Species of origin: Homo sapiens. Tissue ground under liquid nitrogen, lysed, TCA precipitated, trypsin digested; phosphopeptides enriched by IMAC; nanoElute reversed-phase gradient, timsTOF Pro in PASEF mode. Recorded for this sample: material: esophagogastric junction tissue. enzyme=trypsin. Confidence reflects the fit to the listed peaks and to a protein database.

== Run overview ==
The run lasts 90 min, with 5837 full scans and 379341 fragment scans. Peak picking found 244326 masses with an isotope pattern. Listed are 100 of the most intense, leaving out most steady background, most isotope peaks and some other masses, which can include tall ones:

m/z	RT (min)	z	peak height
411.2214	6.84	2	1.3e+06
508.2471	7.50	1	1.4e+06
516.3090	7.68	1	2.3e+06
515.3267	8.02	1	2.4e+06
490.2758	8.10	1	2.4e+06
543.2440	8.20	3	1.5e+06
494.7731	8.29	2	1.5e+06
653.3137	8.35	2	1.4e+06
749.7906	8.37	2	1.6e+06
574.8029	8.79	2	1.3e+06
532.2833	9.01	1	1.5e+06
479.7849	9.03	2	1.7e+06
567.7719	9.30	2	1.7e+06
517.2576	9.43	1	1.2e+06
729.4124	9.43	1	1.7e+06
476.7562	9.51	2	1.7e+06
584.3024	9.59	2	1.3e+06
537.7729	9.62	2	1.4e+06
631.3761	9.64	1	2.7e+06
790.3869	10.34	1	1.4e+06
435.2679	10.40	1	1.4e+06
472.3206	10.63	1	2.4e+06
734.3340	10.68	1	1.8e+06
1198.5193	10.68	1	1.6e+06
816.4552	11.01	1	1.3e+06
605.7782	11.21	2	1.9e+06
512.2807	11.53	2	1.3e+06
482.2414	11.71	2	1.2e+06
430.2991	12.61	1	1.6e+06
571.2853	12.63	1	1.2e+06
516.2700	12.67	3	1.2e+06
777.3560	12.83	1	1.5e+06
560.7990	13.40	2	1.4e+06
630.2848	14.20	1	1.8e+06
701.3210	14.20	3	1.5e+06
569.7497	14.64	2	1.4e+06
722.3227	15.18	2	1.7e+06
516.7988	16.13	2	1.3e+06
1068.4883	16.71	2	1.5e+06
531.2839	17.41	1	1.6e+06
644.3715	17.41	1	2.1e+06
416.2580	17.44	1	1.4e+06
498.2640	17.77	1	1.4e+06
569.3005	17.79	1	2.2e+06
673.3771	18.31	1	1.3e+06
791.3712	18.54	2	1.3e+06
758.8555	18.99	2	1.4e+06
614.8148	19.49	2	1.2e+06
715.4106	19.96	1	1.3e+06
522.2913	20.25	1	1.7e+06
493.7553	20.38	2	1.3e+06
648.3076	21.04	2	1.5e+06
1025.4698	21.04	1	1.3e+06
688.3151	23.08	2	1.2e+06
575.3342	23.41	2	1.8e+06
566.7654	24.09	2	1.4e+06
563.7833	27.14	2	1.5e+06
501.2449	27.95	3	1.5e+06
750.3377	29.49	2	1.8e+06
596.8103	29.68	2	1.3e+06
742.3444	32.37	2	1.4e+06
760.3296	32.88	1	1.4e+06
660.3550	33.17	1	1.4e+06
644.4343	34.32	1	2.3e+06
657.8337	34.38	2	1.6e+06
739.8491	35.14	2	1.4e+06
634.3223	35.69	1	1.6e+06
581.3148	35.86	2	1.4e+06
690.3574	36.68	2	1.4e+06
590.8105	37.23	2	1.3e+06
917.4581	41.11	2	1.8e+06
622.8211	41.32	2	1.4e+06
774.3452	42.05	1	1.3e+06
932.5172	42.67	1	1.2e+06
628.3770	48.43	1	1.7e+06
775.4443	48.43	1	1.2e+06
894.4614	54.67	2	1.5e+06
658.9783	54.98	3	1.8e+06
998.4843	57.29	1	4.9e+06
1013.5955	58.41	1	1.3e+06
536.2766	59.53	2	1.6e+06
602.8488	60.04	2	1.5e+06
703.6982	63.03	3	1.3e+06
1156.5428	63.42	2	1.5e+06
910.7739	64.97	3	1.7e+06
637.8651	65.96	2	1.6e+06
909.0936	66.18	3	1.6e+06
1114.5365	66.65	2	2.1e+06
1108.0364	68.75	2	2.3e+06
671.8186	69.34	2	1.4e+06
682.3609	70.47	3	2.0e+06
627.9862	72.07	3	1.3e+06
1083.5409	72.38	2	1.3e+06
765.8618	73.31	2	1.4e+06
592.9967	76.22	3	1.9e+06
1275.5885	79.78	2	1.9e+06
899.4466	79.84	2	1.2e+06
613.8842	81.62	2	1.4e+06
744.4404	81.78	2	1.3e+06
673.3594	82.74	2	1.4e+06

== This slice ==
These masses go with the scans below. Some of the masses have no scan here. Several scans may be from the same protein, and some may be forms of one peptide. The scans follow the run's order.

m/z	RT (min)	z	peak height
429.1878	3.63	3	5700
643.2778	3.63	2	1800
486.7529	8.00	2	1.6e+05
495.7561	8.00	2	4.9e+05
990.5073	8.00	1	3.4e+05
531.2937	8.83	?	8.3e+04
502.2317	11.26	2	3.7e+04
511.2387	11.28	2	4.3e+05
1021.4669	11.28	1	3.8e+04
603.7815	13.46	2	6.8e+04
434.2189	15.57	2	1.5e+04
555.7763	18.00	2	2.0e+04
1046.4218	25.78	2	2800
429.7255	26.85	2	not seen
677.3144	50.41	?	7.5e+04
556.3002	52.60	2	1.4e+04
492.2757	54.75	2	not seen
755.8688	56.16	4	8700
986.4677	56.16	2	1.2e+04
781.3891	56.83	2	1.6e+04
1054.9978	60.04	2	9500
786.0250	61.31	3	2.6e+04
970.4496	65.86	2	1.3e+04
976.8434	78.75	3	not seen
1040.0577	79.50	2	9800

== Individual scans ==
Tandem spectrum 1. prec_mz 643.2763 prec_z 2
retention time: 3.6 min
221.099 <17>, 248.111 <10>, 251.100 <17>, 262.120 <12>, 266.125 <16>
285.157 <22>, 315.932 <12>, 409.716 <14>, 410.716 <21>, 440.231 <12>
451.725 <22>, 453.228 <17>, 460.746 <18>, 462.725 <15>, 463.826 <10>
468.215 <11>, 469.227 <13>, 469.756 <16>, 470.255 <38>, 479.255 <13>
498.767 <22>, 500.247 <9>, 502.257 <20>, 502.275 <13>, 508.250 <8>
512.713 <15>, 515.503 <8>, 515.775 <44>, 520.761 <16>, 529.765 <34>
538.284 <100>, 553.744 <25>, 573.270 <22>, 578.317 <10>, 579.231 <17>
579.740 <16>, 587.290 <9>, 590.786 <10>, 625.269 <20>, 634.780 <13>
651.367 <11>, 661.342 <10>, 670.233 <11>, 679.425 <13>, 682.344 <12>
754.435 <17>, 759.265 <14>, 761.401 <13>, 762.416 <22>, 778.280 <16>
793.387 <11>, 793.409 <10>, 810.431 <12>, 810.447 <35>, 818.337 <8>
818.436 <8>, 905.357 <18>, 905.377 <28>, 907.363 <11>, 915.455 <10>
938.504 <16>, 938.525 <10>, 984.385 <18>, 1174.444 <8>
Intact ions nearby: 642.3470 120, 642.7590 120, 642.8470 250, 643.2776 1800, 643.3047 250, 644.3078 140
Likeliest peptide: GSVHSAC[+57.0215]SSEHK
Confidence: 0.90
Not ruled out: none
From: Trafficking protein particle complex subunit 10 (TRAPPC10, P48553)
Identified fragments:
b5+ 468.215
y4+ 500.247
y9-H2O++ 512.713
y5+ 587.290
p-NH3++ 634.780
y7+ 818.337
y8+ 905.377
b10-H2O+ 984.385

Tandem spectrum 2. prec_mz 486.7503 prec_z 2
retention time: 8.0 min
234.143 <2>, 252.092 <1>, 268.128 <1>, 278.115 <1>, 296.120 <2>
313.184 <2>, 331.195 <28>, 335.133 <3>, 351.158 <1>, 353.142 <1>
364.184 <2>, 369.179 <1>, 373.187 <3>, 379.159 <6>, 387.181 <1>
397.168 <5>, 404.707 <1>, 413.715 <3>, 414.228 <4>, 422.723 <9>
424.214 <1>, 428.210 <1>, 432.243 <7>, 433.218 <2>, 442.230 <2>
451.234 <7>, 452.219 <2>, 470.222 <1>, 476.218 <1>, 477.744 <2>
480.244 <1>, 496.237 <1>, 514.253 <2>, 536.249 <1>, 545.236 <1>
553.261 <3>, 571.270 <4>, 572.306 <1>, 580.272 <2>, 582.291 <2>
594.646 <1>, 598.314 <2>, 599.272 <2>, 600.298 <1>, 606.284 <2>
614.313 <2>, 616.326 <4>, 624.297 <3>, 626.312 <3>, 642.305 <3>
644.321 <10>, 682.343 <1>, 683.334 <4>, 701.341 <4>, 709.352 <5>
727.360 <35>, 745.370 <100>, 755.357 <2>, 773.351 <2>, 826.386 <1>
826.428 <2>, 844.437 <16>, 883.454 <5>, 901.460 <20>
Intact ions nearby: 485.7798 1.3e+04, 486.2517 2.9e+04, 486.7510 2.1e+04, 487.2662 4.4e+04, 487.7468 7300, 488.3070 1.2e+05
Likeliest peptide: AGVETT[-18.0106]TPSK
Confidence: 0.45
Not ruled out: AGVET[-18.0106]TTPSK (0.35); AGVETTT[-18.0106]PSK (0.10)
Too few site-determining ions to place the modification firmly.
From: Immunoglobulin lambda constant 2 (IGLC2, P0DOY2) (or a close relative)
Identified fragments (best match):
y2+ 234.143
y3-H2O+ 313.184
y3+ 331.195
y7-H2O++ 364.184
y7++ 373.187
y8-H2O++ 413.715
y4-H2O+ 414.228
y8++ 422.723
y4+ 432.243
y9-H2O++ 442.230
y9++ 451.234
p-H2O++ 477.744
y6-H2O+ 598.314
a7+ 614.313
y6+ 616.326
b7-H2O+ 624.297
b7+ 642.305
y7-H2O+ 727.360
y7+ 745.370
b9+ 826.386
y8-H2O+ 826.428
y8+ 844.437
y9-H2O+ 883.454
y9+ 901.460

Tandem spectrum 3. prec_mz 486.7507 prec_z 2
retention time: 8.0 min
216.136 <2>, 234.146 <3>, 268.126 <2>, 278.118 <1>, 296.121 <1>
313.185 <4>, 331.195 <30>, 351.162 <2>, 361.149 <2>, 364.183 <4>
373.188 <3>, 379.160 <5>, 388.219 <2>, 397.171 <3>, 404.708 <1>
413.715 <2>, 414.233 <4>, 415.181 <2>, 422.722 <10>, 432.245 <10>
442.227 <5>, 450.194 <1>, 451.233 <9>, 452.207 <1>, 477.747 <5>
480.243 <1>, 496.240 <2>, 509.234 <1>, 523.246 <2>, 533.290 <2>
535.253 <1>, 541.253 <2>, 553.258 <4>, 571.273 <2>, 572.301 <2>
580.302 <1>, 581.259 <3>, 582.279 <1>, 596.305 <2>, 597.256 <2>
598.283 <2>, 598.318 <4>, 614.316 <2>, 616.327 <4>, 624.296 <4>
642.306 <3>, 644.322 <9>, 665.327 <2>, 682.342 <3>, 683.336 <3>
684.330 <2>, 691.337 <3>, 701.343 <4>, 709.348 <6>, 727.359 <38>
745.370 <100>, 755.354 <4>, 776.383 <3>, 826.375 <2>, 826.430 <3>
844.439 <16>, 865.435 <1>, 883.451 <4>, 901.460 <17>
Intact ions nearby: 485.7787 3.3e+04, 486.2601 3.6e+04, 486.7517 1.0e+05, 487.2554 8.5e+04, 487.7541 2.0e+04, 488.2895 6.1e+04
Likeliest peptide: AGVET[-18.0106]TTPSK
Confidence: 0.85
Not ruled out: AGVETT[-18.0106]TPSK (0.05)
Too few site-determining ions to place the modification firmly.
From: Immunoglobulin lambda constant 2 (IGLC2, P0DOY2) (or a close relative)
Identified fragments (best match):
y2-H2O+ 216.136
y2+ 234.146
y3-H2O+ 313.185
y3+ 331.195
y7-H2O++ 364.183
y7++ 373.188
y8-H2O++ 413.715
y4-H2O+ 414.233
ET[-18.0106]TT internal 415.181
y8++ 422.722
y4+ 432.245
y9-H2O++ 442.227
y9++ 451.233
p-H2O++ 477.747
b6-H2O+ 523.246
y5+ 533.290
b6+ 541.253
y6-H2O+ 598.318
a7+ 614.316
y6+ 616.327
b7-H2O+ 624.296
b7+ 642.306
y7-H2O+ 727.359
y7+ 745.370
y8-H2O+ 826.430
y8+ 844.439
y9-H2O+ 883.451
y9+ 901.460

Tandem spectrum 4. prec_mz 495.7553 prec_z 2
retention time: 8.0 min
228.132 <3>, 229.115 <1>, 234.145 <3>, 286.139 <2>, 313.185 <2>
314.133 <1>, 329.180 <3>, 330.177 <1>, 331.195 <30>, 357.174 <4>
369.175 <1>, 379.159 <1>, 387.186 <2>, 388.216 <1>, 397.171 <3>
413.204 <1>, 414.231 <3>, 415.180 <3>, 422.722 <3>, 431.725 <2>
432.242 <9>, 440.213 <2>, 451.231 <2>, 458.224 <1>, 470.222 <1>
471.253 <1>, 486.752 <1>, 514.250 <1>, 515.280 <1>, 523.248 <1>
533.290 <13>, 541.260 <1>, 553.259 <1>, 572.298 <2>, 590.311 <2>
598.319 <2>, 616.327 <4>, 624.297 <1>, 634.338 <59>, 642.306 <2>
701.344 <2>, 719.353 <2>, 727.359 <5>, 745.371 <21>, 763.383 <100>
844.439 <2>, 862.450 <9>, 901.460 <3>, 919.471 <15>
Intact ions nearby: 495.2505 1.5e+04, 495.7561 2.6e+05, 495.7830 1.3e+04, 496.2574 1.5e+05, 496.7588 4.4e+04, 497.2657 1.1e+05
Relative to scan 3, the neutral mass is about 18.01 Da heavier. Shared peaks include that scan's y2+, y3+, y4+ and y5+. Moved by the same mass, divided by the ion's charge: scan 3's y6+ to 634.338, y7+ to 763.383, y8+ to 862.450, y8++ to 431.725, y9+ to 919.471.
Likeliest peptide: AGVETTTPSK
Confidence: 0.99
Not ruled out: none
From: Immunoglobulin lambda constant 2 (IGLC2, P0DOY2) (or a close relative)
Identified fragments:
b3+ 228.132
VE internal 229.115
y2+ 234.145
GVE internal 286.139
y3-H2O+ 313.185
a4+ 329.180
y3+ 331.195
b4+ 357.174
GVET internal 387.186
y4-H2O+ 414.231
y8-H2O++ 422.722
y8++ 431.725
y4+ 432.242
b5-H2O+ 440.213
y9-H2O++ 451.231
b5+ 458.224
p-H2O++ 486.752
y5-H2O+ 515.280
y5+ 533.290
b6-H2O+ 541.260
y6-H2O+ 616.327
y6+ 634.338
b7-H2O+ 642.306
y7-H2O+ 745.371
y7+ 763.383
y8-H2O+ 844.439
y8+ 862.450
y9-H2O+ 901.460
y9+ 919.471

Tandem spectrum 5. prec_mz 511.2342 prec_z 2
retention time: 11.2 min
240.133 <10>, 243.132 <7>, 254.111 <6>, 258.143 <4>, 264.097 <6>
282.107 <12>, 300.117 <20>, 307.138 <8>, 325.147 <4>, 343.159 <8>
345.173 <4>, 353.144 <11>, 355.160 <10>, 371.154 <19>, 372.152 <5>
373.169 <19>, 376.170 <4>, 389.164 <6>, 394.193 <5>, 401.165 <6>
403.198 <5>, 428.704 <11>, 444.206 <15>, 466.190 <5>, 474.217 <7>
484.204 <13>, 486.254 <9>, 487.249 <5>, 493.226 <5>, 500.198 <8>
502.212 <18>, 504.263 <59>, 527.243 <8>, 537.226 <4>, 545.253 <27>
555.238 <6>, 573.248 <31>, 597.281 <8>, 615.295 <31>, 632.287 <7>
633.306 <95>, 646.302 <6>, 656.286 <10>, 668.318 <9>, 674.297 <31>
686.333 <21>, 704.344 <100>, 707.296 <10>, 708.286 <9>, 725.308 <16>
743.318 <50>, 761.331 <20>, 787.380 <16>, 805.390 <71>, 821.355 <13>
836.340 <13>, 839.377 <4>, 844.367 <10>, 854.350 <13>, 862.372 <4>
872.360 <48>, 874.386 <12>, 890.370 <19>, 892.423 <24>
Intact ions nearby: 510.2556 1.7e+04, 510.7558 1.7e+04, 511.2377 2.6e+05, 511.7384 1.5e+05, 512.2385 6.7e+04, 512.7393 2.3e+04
Likeliest peptide: ESTAEKDEL
Confidence: 0.99
Not ruled out: none
From: Endoplasmin (HSP90B1, P14625) (or a close relative)
Identified fragments:
EK-H2O internal 240.133
y2-H2O+ 243.132
EK internal 258.143
b3-H2O+ 300.117
EKD-H2O internal 355.160
b4-H2O+ 371.154
EKD internal 373.169
y3+ 376.170
b4+ 389.164
y7-H2O++ 394.193
y7++ 403.198
AEKD internal 444.206
y4-H2O+ 486.254
b5-H2O+ 500.198
EKDE internal 502.212
y4+ 504.263
y5-H2O+ 615.295
y5+ 633.306
b6+ 646.302
y6-H2O+ 686.333
y6+ 704.344
b7-H2O+ 743.318
b7+ 761.331
y7-H2O+ 787.380
y7+ 805.390
a8+ 862.372
b8-H2O+ 872.360
b8+ 890.370
y8+ 892.423

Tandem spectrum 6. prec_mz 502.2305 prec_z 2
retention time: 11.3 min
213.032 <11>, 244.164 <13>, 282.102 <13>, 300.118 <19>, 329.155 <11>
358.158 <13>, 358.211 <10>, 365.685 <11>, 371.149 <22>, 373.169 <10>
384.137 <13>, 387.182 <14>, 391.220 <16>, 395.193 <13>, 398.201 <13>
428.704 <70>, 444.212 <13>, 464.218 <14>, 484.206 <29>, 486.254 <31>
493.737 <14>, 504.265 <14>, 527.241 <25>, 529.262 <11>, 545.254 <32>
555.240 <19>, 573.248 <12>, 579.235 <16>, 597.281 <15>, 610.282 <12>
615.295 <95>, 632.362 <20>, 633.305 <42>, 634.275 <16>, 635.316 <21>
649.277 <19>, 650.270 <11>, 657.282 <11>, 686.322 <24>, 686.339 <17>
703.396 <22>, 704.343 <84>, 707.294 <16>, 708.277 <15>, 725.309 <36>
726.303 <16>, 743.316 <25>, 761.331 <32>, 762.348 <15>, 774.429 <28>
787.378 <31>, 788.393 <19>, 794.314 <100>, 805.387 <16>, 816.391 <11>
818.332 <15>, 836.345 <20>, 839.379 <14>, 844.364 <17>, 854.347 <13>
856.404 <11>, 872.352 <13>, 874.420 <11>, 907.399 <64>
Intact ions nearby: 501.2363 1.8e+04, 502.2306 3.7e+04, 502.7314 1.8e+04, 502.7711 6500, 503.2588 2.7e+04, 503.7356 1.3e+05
Relative to scan 5, this peptide measures about 18.01 Da lighter. The peaks in common include scan 5's y4+, y5+, y6+ and y7+. Moved by the same mass: that scan's b4+ to 371.149, b7+ to 743.316, b8+ to 872.352, y8+ to 874.420.
Likeliest peptide: ES[-18.0106]TAEKDEL
Confidence: 0.50
Not ruled out: EST[-18.0106]AEKDEL (0.30)
Too few site-determining ions to place the modification firmly.
From: Endoplasmin (HSP90B1, P14625) (or a close relative), if the peptide is right
Identified fragments (best match):
b3-H2O+ 282.102
b3+ 300.118
y3-H2O+ 358.158
b4+ 371.149
EKD internal 373.169
y8-H2O++ 428.704
y4-H2O+ 486.254
y4+ 504.265
b6-H2O+ 610.282
y5-H2O+ 615.295
y5+ 633.305
y6-H2O+ 686.339
y6+ 704.343
b7-H2O+ 725.309
b7+ 743.316
y7-H2O+ 787.378
y7+ 805.387
a8+ 844.364
b8-H2O+ 854.347
y8-H2O+ 856.404
b8+ 872.352
y8+ 874.420

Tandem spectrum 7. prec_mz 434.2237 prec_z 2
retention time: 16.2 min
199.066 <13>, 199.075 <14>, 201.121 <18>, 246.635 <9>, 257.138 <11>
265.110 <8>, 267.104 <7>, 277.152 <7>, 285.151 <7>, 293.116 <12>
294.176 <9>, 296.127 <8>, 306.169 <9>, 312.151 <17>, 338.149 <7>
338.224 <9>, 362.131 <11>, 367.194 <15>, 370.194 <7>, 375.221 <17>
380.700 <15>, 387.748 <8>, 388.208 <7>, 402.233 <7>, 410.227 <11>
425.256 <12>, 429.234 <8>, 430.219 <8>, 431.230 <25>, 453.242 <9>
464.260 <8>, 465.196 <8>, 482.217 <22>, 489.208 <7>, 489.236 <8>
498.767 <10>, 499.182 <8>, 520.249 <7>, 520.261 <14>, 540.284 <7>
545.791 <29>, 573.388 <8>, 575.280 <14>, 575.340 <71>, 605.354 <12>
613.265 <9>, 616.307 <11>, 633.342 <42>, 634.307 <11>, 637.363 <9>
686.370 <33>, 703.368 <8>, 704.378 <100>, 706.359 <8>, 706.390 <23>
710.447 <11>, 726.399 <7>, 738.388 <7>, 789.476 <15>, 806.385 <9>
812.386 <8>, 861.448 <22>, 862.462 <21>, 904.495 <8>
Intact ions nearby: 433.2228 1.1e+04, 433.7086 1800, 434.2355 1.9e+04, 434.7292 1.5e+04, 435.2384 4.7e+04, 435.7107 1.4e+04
Likeliest peptide: unknown

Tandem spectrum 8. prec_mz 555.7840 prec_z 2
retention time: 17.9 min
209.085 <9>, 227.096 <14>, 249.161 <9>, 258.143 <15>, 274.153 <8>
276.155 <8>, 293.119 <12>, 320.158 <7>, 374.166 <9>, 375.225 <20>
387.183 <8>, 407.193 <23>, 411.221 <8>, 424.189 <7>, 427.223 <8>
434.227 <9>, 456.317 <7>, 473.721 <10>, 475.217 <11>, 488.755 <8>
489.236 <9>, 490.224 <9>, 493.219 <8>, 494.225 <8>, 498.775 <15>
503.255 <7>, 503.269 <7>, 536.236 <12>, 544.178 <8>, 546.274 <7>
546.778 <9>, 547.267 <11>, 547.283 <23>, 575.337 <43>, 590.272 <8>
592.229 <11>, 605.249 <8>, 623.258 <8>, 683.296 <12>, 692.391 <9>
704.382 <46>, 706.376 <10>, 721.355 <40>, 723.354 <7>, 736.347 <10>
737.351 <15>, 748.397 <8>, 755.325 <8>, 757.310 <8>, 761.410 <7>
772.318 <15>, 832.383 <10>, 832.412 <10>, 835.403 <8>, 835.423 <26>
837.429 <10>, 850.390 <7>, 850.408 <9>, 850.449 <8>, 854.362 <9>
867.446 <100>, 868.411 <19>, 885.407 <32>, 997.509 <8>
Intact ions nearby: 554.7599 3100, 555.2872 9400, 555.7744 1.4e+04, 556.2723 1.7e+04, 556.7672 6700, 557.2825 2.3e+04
Likeliest peptide: DKYESLVEK
Confidence: 0.99
Not ruled out: none
From: Deoxycytidine kinase (DCK, P27707)
Identified fragments:
y2-H2O+ 258.143
y2+ 276.155
y3+ 375.225
b3+ 407.193
y7++ 434.227
b4+ 536.236
p-H2O++ 546.778
p-NH3++ 547.267
y5+ 575.337
b5-H2O+ 605.249
y6+ 704.382
b6+ 736.347
b7+ 835.423
y7-NH3+ 850.408
y7+ 867.446

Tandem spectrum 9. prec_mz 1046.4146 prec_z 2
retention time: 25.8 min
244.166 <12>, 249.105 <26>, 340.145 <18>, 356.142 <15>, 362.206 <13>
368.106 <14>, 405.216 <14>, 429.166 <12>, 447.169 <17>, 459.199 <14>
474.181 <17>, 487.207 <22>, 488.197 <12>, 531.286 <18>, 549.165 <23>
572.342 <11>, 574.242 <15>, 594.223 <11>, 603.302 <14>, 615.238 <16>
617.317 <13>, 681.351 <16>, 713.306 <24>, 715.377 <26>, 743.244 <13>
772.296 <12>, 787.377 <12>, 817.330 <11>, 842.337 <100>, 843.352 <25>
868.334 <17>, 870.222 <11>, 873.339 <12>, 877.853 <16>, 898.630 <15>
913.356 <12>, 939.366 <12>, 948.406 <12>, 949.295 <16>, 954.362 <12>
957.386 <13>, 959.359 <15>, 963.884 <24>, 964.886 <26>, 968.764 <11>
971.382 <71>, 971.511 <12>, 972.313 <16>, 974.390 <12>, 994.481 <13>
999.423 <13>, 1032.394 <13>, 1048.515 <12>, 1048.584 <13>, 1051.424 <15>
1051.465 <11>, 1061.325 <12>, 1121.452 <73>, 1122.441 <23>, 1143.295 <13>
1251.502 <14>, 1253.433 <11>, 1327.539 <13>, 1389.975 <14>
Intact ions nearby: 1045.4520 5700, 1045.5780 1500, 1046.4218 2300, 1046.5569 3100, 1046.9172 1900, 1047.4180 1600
Likeliest peptide: VEEEPEEEPEETAEDTTE
Confidence: 0.90
Not ruled out: none
From: Endoplasmin (HSP90B1, P14625)
Identified fragments:
y2+ 249.105
b3-H2O+ 340.145
EEP internal 356.142
y4-H2O+ 447.169
b4+ 487.207
y5+ 594.223
b6+ 713.306
b7+ 842.337
b8+ 971.382
y10+ 1121.452

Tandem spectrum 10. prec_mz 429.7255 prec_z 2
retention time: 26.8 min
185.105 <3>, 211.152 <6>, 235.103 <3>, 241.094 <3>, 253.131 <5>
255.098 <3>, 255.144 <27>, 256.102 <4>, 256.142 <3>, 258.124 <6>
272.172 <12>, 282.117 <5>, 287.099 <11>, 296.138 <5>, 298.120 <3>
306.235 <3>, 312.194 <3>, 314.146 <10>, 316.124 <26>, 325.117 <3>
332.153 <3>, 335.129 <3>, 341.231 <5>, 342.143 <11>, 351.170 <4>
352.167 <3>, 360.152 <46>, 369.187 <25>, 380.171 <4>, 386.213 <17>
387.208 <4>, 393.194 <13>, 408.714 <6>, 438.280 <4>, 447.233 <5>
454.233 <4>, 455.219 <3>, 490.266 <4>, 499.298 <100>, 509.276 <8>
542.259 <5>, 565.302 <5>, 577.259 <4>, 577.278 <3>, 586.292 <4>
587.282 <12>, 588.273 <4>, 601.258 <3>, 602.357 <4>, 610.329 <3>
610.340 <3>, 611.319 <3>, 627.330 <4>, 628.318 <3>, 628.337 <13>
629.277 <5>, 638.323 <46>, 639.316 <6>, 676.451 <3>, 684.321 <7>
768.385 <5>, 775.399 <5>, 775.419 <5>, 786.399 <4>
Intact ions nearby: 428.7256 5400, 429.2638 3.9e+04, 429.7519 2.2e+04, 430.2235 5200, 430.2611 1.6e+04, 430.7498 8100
Likeliest peptide: T[-18.0106]FEINPR
Confidence: 0.90
Not ruled out: none
From: Endoplasmin (HSP90B1, P14625) (or a close relative)
Identified fragments:
y2-NH3+ 255.144
y2+ 272.172
b3-H2O+ 342.143
b3+ 360.152
y3-NH3+ 369.187
y3+ 386.213
y4+ 499.298
b5+ 587.282
y5-H2O+ 610.329
y5-NH3+ 611.319
y5+ 628.337
y6+ 775.419

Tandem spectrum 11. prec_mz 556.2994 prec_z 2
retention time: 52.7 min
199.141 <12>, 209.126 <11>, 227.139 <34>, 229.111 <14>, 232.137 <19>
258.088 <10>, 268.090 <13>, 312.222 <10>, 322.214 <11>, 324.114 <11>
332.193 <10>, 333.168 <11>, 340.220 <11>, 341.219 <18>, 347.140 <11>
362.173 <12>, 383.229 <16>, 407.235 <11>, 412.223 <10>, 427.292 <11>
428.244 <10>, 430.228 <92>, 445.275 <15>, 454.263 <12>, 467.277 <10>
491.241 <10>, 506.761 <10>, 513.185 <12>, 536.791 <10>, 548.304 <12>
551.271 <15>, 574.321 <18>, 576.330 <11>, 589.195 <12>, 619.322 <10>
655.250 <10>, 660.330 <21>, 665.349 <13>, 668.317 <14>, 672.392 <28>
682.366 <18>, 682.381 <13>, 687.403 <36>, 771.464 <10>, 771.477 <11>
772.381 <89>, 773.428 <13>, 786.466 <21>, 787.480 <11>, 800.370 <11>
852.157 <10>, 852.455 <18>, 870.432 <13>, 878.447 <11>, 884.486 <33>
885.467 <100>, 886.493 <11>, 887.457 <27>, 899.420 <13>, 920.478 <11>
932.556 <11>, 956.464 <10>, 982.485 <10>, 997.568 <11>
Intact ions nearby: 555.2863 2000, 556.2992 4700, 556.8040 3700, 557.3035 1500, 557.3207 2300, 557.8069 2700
Likeliest peptide: [+26.0157]-LSLNIDPDAK
Confidence: 0.35
Not ruled out: none
From: Endoplasmin (HSP90B1, P14625), if the peptide is right
Identified fragments:
a2+ 199.141
b2-H2O+ 209.126
b2+ 227.139
a3+ 312.222
b3-H2O+ 322.214
b3+ 340.220
LNI internal 341.219
y4-H2O+ 412.223
y4+ 430.228
b4+ 454.263
b6-NH3+ 665.349
b6+ 682.381
y7+ 772.381
y8+ 885.467

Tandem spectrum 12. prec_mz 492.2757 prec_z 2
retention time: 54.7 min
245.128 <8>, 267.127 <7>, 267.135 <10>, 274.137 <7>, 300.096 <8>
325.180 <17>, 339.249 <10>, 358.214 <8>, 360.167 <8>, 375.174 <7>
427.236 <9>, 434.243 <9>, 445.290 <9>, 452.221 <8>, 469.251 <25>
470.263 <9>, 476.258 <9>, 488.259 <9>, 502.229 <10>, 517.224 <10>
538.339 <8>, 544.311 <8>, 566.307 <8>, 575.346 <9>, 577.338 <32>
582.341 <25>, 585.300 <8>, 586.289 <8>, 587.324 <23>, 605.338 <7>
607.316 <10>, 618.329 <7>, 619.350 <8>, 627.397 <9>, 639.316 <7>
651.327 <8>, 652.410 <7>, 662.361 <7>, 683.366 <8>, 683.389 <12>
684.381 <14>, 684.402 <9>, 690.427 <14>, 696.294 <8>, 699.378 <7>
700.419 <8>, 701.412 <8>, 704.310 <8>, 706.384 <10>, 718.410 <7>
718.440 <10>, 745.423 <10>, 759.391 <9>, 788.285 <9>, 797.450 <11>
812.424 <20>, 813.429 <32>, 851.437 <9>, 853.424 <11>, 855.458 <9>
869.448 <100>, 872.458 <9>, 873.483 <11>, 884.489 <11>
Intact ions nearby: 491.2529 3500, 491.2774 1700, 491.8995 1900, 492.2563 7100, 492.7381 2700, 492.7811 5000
Likeliest peptide: IGETIFFR via the M+1 peak
Confidence: 0.90
Not ruled out: none
From: NADH-cytochrome b5 reductase 2 (CYB5R2, Q6BCY4)
Identified fragments:
y3-NH3+ 452.221
y3+ 469.251
y4+ 582.341
y5+ 683.389
y6+ 812.424
y6+ M+1 813.429
y7-H2O+ 851.437
y7+ 869.448

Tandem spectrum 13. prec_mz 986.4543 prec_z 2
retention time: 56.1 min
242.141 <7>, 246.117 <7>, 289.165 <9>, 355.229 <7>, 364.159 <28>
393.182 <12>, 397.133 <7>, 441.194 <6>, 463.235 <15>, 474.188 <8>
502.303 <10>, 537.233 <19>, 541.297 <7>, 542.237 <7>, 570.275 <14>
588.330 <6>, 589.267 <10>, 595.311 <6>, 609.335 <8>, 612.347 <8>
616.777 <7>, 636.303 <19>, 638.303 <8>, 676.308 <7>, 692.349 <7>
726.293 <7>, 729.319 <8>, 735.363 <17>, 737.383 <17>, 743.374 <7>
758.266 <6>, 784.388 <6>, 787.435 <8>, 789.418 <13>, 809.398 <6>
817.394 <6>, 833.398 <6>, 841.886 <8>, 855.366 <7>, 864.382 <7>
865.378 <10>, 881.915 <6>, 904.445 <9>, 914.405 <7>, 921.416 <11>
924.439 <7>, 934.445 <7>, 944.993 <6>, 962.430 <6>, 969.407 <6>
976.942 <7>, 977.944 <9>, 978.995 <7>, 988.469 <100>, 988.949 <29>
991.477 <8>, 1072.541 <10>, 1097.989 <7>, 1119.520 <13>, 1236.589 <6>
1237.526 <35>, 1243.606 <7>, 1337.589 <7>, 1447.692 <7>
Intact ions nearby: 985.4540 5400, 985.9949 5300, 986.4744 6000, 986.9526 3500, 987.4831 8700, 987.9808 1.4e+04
Likeliest peptide: LMYEVVDNSSNWAVC[+57.0215]GK
Confidence: 0.90
Not ruled out: none
From: Trafficking protein particle complex subunit 10 (TRAPPC10, P48553)
Identified fragments:
y3+ 364.159
y4+ 463.235
b4+ 537.233
b5+ 636.303
b6+ 735.363
y15-H2O++ 855.366
y15++ 864.382
y8+ 921.416
p-NH3++ 977.944
y11+ 1237.526

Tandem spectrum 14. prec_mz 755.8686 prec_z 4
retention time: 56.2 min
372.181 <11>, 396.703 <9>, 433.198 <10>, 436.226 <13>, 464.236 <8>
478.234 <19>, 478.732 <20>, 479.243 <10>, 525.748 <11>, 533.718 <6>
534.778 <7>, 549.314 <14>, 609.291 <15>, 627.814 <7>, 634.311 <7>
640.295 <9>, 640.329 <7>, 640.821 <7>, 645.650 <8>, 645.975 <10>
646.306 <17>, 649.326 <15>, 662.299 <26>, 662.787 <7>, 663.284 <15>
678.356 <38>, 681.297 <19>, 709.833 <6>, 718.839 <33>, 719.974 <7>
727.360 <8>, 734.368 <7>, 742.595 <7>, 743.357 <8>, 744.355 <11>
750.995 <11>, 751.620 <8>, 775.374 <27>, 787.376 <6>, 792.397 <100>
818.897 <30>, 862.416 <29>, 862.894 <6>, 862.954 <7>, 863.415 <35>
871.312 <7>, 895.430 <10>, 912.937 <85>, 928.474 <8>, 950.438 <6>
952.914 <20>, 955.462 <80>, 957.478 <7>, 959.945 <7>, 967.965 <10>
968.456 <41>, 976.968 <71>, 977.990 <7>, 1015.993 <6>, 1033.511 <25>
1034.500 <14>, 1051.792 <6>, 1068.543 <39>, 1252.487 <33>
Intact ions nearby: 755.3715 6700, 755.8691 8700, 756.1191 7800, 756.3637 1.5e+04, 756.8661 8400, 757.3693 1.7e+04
Likeliest peptide: HLGQIENYLQTSSLLASDHHLTEEER
Confidence: 0.99
Not ruled out: none
From: Trafficking protein particle complex subunit 10 (TRAPPC10, P48553)
Identified fragments:
b7++ 396.703
y3+ 433.198
b4+ 436.226
b8++ 478.234
b8++ M+1 478.732
y8++ 525.748
b9++ 534.778
b5+ 549.314
b11-H2O++ 640.329
b11-NH3++ 640.821
b11++ 649.326
y11++ 662.299
y5+ 663.284
b6+ 678.356
y12-H2O++ 709.833
y12++ 718.839
b13-H2O++ 727.360
p-NH3++++ 751.620
y13++ 775.374
b7+ 792.397
y14++ 818.897
y15++ 862.416
b23+++ 863.415
y7-H2O+ 895.430
y16++ 912.937
b17++ 928.474
b8+ 955.462
y17-H2O++ 967.965
y17-NH3++ 968.456
y17++ 976.968
y18++ 1033.511
b9+ 1068.543

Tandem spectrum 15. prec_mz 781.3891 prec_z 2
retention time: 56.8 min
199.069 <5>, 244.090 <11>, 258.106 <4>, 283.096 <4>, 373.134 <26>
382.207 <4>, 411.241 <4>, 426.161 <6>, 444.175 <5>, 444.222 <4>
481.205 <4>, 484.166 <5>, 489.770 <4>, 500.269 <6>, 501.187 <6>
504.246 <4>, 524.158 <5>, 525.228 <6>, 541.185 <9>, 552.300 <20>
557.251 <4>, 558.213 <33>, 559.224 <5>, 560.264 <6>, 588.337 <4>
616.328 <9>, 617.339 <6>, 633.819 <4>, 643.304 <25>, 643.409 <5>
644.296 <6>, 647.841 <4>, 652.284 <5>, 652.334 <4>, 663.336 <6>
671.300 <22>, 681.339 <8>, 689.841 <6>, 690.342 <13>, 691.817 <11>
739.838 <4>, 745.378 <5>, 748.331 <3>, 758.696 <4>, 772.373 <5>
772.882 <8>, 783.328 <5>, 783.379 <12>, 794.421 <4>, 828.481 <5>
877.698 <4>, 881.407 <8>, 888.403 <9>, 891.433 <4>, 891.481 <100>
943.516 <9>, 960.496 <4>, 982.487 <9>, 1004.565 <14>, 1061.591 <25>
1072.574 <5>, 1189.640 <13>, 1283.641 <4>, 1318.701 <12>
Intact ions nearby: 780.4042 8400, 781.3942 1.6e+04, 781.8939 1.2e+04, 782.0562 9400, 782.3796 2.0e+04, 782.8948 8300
Likeliest peptide: NEEQGIPLEYLEK
Confidence: 0.99
Not ruled out: none
From: Deoxycytidine kinase (DCK, P27707)
Identified fragments:
b2+ 244.090
EQ internal 258.106
b3+ 373.134
b4-NH3+ 484.166
b4+ 501.187
b5-NH3+ 541.185
y4+ 552.300
b5+ 558.213
PLEYL internal 616.328
a6+ 643.304
y5-H2O+ 663.336
b6+ 671.300
y5+ 681.339
PLEYLE internal 745.378
p-H2O++ 772.373
p-NH3++ 772.882
y6+ 794.421
y7+ 891.481
y8+ 1004.565
y9+ 1061.591
y10+ 1189.640
y11+ 1318.701

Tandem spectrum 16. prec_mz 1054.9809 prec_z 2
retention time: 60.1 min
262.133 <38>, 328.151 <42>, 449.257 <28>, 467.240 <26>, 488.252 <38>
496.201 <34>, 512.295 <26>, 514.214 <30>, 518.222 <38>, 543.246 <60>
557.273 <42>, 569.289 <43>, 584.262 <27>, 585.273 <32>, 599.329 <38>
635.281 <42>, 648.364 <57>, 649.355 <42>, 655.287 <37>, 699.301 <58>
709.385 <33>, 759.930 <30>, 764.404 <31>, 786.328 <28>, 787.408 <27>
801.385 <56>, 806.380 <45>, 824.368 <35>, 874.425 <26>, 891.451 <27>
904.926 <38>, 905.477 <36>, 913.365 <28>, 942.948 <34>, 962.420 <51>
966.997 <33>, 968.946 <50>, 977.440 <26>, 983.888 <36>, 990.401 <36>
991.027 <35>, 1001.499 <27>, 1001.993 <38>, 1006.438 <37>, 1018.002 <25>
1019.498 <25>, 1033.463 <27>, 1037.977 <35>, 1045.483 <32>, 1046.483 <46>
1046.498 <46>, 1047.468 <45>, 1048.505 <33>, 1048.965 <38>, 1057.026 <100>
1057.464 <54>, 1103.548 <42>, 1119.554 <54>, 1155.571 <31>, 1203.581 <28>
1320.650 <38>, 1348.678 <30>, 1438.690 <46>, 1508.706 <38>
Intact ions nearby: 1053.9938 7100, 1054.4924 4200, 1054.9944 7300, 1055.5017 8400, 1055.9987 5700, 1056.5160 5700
Likeliest peptide: SSQLDADSWIENDSLSVDK
Confidence: 0.40
Not ruled out: none
From: Trafficking protein particle complex subunit 10 (TRAPPC10, P48553), if the peptide is right
Identified fragments:
b5-NH3+ 514.214
b6-H2O+ 584.262
y6+ 648.364
b7-H2O+ 699.301
b8-H2O+ 786.328
a9+ 962.420
b9+ 990.401
p-NH3++ 1046.483
y10+ 1119.554

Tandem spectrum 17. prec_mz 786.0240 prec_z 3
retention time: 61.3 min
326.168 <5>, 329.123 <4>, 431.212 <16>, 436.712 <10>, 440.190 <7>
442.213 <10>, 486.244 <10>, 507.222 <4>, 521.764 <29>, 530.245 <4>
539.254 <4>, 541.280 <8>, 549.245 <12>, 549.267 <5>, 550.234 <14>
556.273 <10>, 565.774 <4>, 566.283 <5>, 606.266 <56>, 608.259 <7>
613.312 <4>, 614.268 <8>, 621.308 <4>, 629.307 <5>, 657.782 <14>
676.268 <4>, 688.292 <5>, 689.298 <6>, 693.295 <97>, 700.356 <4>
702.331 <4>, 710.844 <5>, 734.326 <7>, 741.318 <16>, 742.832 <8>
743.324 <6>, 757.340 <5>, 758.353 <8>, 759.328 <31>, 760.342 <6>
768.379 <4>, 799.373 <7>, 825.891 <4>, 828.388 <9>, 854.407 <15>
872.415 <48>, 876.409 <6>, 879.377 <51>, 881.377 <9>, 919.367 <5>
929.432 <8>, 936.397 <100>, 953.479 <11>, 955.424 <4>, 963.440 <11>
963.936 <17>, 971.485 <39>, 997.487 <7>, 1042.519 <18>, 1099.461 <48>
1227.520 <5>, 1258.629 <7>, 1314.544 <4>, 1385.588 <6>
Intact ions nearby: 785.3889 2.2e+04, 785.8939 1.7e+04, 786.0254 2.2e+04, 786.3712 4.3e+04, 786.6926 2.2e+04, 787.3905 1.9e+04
Likeliest peptide: LTESPC[+57.0215]ALVASQYGWSGNMER
Confidence: 0.99
Not ruled out: none
From: Endoplasmin (HSP90B1, P14625)
Identified fragments:
b3-H2O+ 326.168
b4+ 431.212
y7++ 440.190
PC[+57.0215]AL internal 442.213
PC[+57.0215]ALV internal 541.280
y4+ 549.245
y9++ 550.234
y5+ 606.266
y10++ 614.268
y11++ 657.782
y6-NH3+ 676.268
b6+ 688.292
y6+ 693.295
y13-NH3++ 734.326
b7-H2O+ 741.318
y13++ 742.832
b7+ 759.328
y14++ 799.373
y15-H2O++ 825.891
b8-H2O+ 854.407
b8+ 872.415
y7+ 879.377
y8-NH3+ 919.367
y8+ 936.397
b9-H2O+ 953.479
y17++ 963.440
y17++ M+1 963.936
b9+ 971.485
b10+ 1042.519
y9+ 1099.461
y10+ 1227.520
y11+ 1314.544
y12+ 1385.588

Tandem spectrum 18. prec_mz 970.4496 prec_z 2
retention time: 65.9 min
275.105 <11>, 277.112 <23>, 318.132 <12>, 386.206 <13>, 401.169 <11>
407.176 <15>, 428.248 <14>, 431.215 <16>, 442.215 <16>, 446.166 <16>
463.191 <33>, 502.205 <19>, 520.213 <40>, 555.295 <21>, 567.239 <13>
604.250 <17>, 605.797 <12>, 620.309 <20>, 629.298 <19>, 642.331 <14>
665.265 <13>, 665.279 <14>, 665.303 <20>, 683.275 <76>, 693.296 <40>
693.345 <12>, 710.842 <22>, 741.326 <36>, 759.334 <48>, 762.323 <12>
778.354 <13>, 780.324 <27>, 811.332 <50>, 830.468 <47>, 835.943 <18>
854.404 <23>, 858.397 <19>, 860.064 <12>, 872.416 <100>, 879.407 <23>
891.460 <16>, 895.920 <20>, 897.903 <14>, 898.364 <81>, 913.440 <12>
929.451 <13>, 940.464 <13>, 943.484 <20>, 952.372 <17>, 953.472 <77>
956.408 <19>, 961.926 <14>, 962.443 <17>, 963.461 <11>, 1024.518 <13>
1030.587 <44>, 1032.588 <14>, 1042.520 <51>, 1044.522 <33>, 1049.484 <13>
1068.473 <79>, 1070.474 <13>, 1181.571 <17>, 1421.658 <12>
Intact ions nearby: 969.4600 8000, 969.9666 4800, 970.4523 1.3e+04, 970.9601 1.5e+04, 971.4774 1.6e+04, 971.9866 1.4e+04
Against scan 17, this peptide measures about 416.17 Da lighter. Shared peaks include scan 17's b4+, b7+, b8+ and b10+. Shifted by that mass: scan 17's y11+ to 898.364 (y8+ here).
Likeliest peptide: LTESPC[+57.0215]ALVASQYGWSGN
Confidence: 0.99
Not ruled out: none
From: Endoplasmin (HSP90B1, P14625)
Identified fragments:
y3+ 277.112
b4+ 431.215
y4-NH3+ 446.166
y4+ 463.191
y5-H2O+ 502.205
y5+ 520.213
y6-H2O+ 665.265
y6+ 683.275
b7-H2O+ 741.326
b7+ 759.334
y7+ 811.332
b8-H2O+ 854.404
b8+ 872.416
y8+ 898.364
y9-NH3+ 952.372
b9-H2O+ 953.472
p-NH3++ 961.926
b10-H2O+ 1024.518
b10+ 1042.520
y10+ 1068.473
y11+ 1181.571

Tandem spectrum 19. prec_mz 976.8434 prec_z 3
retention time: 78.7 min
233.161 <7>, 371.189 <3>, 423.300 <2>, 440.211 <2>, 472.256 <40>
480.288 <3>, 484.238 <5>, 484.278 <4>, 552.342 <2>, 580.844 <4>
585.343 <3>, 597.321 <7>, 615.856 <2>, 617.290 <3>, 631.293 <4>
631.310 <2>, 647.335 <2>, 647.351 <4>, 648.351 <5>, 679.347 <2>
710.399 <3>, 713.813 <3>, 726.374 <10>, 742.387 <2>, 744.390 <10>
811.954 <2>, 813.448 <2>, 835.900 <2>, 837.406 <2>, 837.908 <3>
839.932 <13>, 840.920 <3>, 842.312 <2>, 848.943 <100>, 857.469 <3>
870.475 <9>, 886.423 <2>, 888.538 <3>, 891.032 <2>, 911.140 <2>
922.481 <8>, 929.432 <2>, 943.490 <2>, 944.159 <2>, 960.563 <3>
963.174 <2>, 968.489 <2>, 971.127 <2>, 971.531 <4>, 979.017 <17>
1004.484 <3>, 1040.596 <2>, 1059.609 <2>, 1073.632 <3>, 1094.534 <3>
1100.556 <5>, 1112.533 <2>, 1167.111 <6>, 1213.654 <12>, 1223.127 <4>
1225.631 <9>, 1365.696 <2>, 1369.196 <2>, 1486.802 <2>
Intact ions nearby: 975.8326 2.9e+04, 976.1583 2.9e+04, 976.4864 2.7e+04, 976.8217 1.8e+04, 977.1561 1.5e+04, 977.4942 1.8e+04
Likeliest peptide: TPTIANPILHFSC[+57.0215]MDASLAIKPVFER
Confidence: 0.90
Not ruled out: none
From: General transcription and DNA repair factor IIH helicase subunit XPD (ERCC2, P18074)
Identified fragments:
y8++ 480.288
b5+ 484.278
y11++ 615.856
y5+ 647.351
y7+ 888.538
y17++ 1004.484
b10-H2O+ 1040.596
y21++ 1223.127
y24++ 1365.696
b25-NH3++ 1369.196

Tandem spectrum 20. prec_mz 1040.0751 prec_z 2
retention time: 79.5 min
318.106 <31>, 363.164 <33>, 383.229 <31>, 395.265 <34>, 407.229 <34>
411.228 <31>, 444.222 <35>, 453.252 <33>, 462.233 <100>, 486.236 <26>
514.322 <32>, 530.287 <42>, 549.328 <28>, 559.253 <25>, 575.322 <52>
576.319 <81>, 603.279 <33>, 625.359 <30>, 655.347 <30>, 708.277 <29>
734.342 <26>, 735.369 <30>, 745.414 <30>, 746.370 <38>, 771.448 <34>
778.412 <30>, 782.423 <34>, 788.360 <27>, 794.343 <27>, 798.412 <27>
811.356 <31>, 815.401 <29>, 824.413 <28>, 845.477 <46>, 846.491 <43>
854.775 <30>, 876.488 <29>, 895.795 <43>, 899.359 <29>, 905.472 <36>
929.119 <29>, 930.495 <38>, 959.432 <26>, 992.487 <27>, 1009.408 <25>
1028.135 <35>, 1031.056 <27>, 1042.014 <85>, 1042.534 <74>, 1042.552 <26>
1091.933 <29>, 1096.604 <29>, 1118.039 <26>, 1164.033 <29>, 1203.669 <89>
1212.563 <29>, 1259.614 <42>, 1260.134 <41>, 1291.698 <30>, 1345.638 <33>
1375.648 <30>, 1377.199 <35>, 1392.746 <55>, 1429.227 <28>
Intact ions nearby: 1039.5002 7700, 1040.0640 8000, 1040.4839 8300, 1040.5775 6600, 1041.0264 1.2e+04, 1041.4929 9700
Likeliest peptide: FQSVIITSGTLSPLDIYPK
Confidence: 0.90
Not ruled out: none
From: General transcription and DNA repair factor IIH helicase subunit XPD (ERCC2, P18074)
Identified fragments:
b3+ 363.164
y3+ 407.229
b4-H2O+ 444.222
b4+ 462.233
b5+ 575.322
b7-H2O+ 771.448
y7+ 845.477
b8+ 876.488
p-H2O++ 1031.056
y11+ 1203.669

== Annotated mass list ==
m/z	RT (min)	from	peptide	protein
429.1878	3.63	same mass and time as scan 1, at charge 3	GSVHSAC[+57.0215]SSEHK	TRAPPC10
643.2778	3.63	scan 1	GSVHSAC[+57.0215]SSEHK	TRAPPC10
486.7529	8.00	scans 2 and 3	AGVET[-18.0106]TTPSK (site uncertain)	IGLC2 (or a close relative)
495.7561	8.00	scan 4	AGVETTTPSK	IGLC2 (or a close relative)
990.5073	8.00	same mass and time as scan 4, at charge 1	AGVETTTPSK	IGLC2 (or a close relative)
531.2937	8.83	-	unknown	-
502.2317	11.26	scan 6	ES[-18.0106]TAEKDEL (uncertain)	HSP90B1 (or a close relative), if the peptide is right
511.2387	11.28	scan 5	ESTAEKDEL	HSP90B1 (or a close relative)
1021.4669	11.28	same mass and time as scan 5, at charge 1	ESTAEKDEL	HSP90B1 (or a close relative)
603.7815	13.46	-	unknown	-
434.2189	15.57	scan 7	unknown	-
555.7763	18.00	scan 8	DKYESLVEK	DCK
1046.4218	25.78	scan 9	VEEEPEEEPEETAEDTTE	HSP90B1
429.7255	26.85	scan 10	T[-18.0106]FEINPR	HSP90B1 (or a close relative)
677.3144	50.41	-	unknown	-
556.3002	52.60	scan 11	[+26.0157]-LSLNIDPDAK (only a guess)	HSP90B1, if the peptide is right
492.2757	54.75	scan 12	IGETIFFR via the M+1 peak	CYB5R2
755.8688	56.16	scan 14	HLGQIENYLQTSSLLASDHHLTEEER	TRAPPC10
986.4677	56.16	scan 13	LMYEVVDNSSNWAVC[+57.0215]GK	TRAPPC10
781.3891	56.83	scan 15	NEEQGIPLEYLEK	DCK
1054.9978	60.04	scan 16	SSQLDADSWIENDSLSVDK (only a guess)	TRAPPC10, if the peptide is right
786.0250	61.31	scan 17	LTESPC[+57.0215]ALVASQYGWSGNMER	HSP90B1
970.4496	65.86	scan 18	LTESPC[+57.0215]ALVASQYGWSGN	HSP90B1
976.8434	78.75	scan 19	TPTIANPILHFSC[+57.0215]MDASLAIKPVFER	ERCC2
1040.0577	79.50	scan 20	FQSVIITSGTLSPLDIYPK	ERCC2

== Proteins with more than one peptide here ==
- Scans 1, 13 and 14: 3 peptides of Trafficking protein particle complex subunit 10 (TRAPPC10, P48553). These scans cover residues 531-556, 1112-1128 and 1208-1219 of its 1259 residues. Scan 16 may belong here too.
- Scans 5, 9, 10, 17 and 18: 5 peptides of Endoplasmin (HSP90B1, P14625). These scans cover residues 640-660, 684-690, 755-772 and 795-803 of its 803 residues. 2 of the peptides could also come from a close relative. Scans 6 and 11 may belong here too.
- Scans 8 and 15: 2 peptides of Deoxycytidine kinase (DCK, P27707). These scans cover residues 195-207 and 244-252 of its 260 residues.
- Scans 19 and 20: 2 peptides of General transcription and DNA repair factor IIH helicase subunit XPD (ERCC2, P18074). These scans cover residues 425-469 of its 760 residues.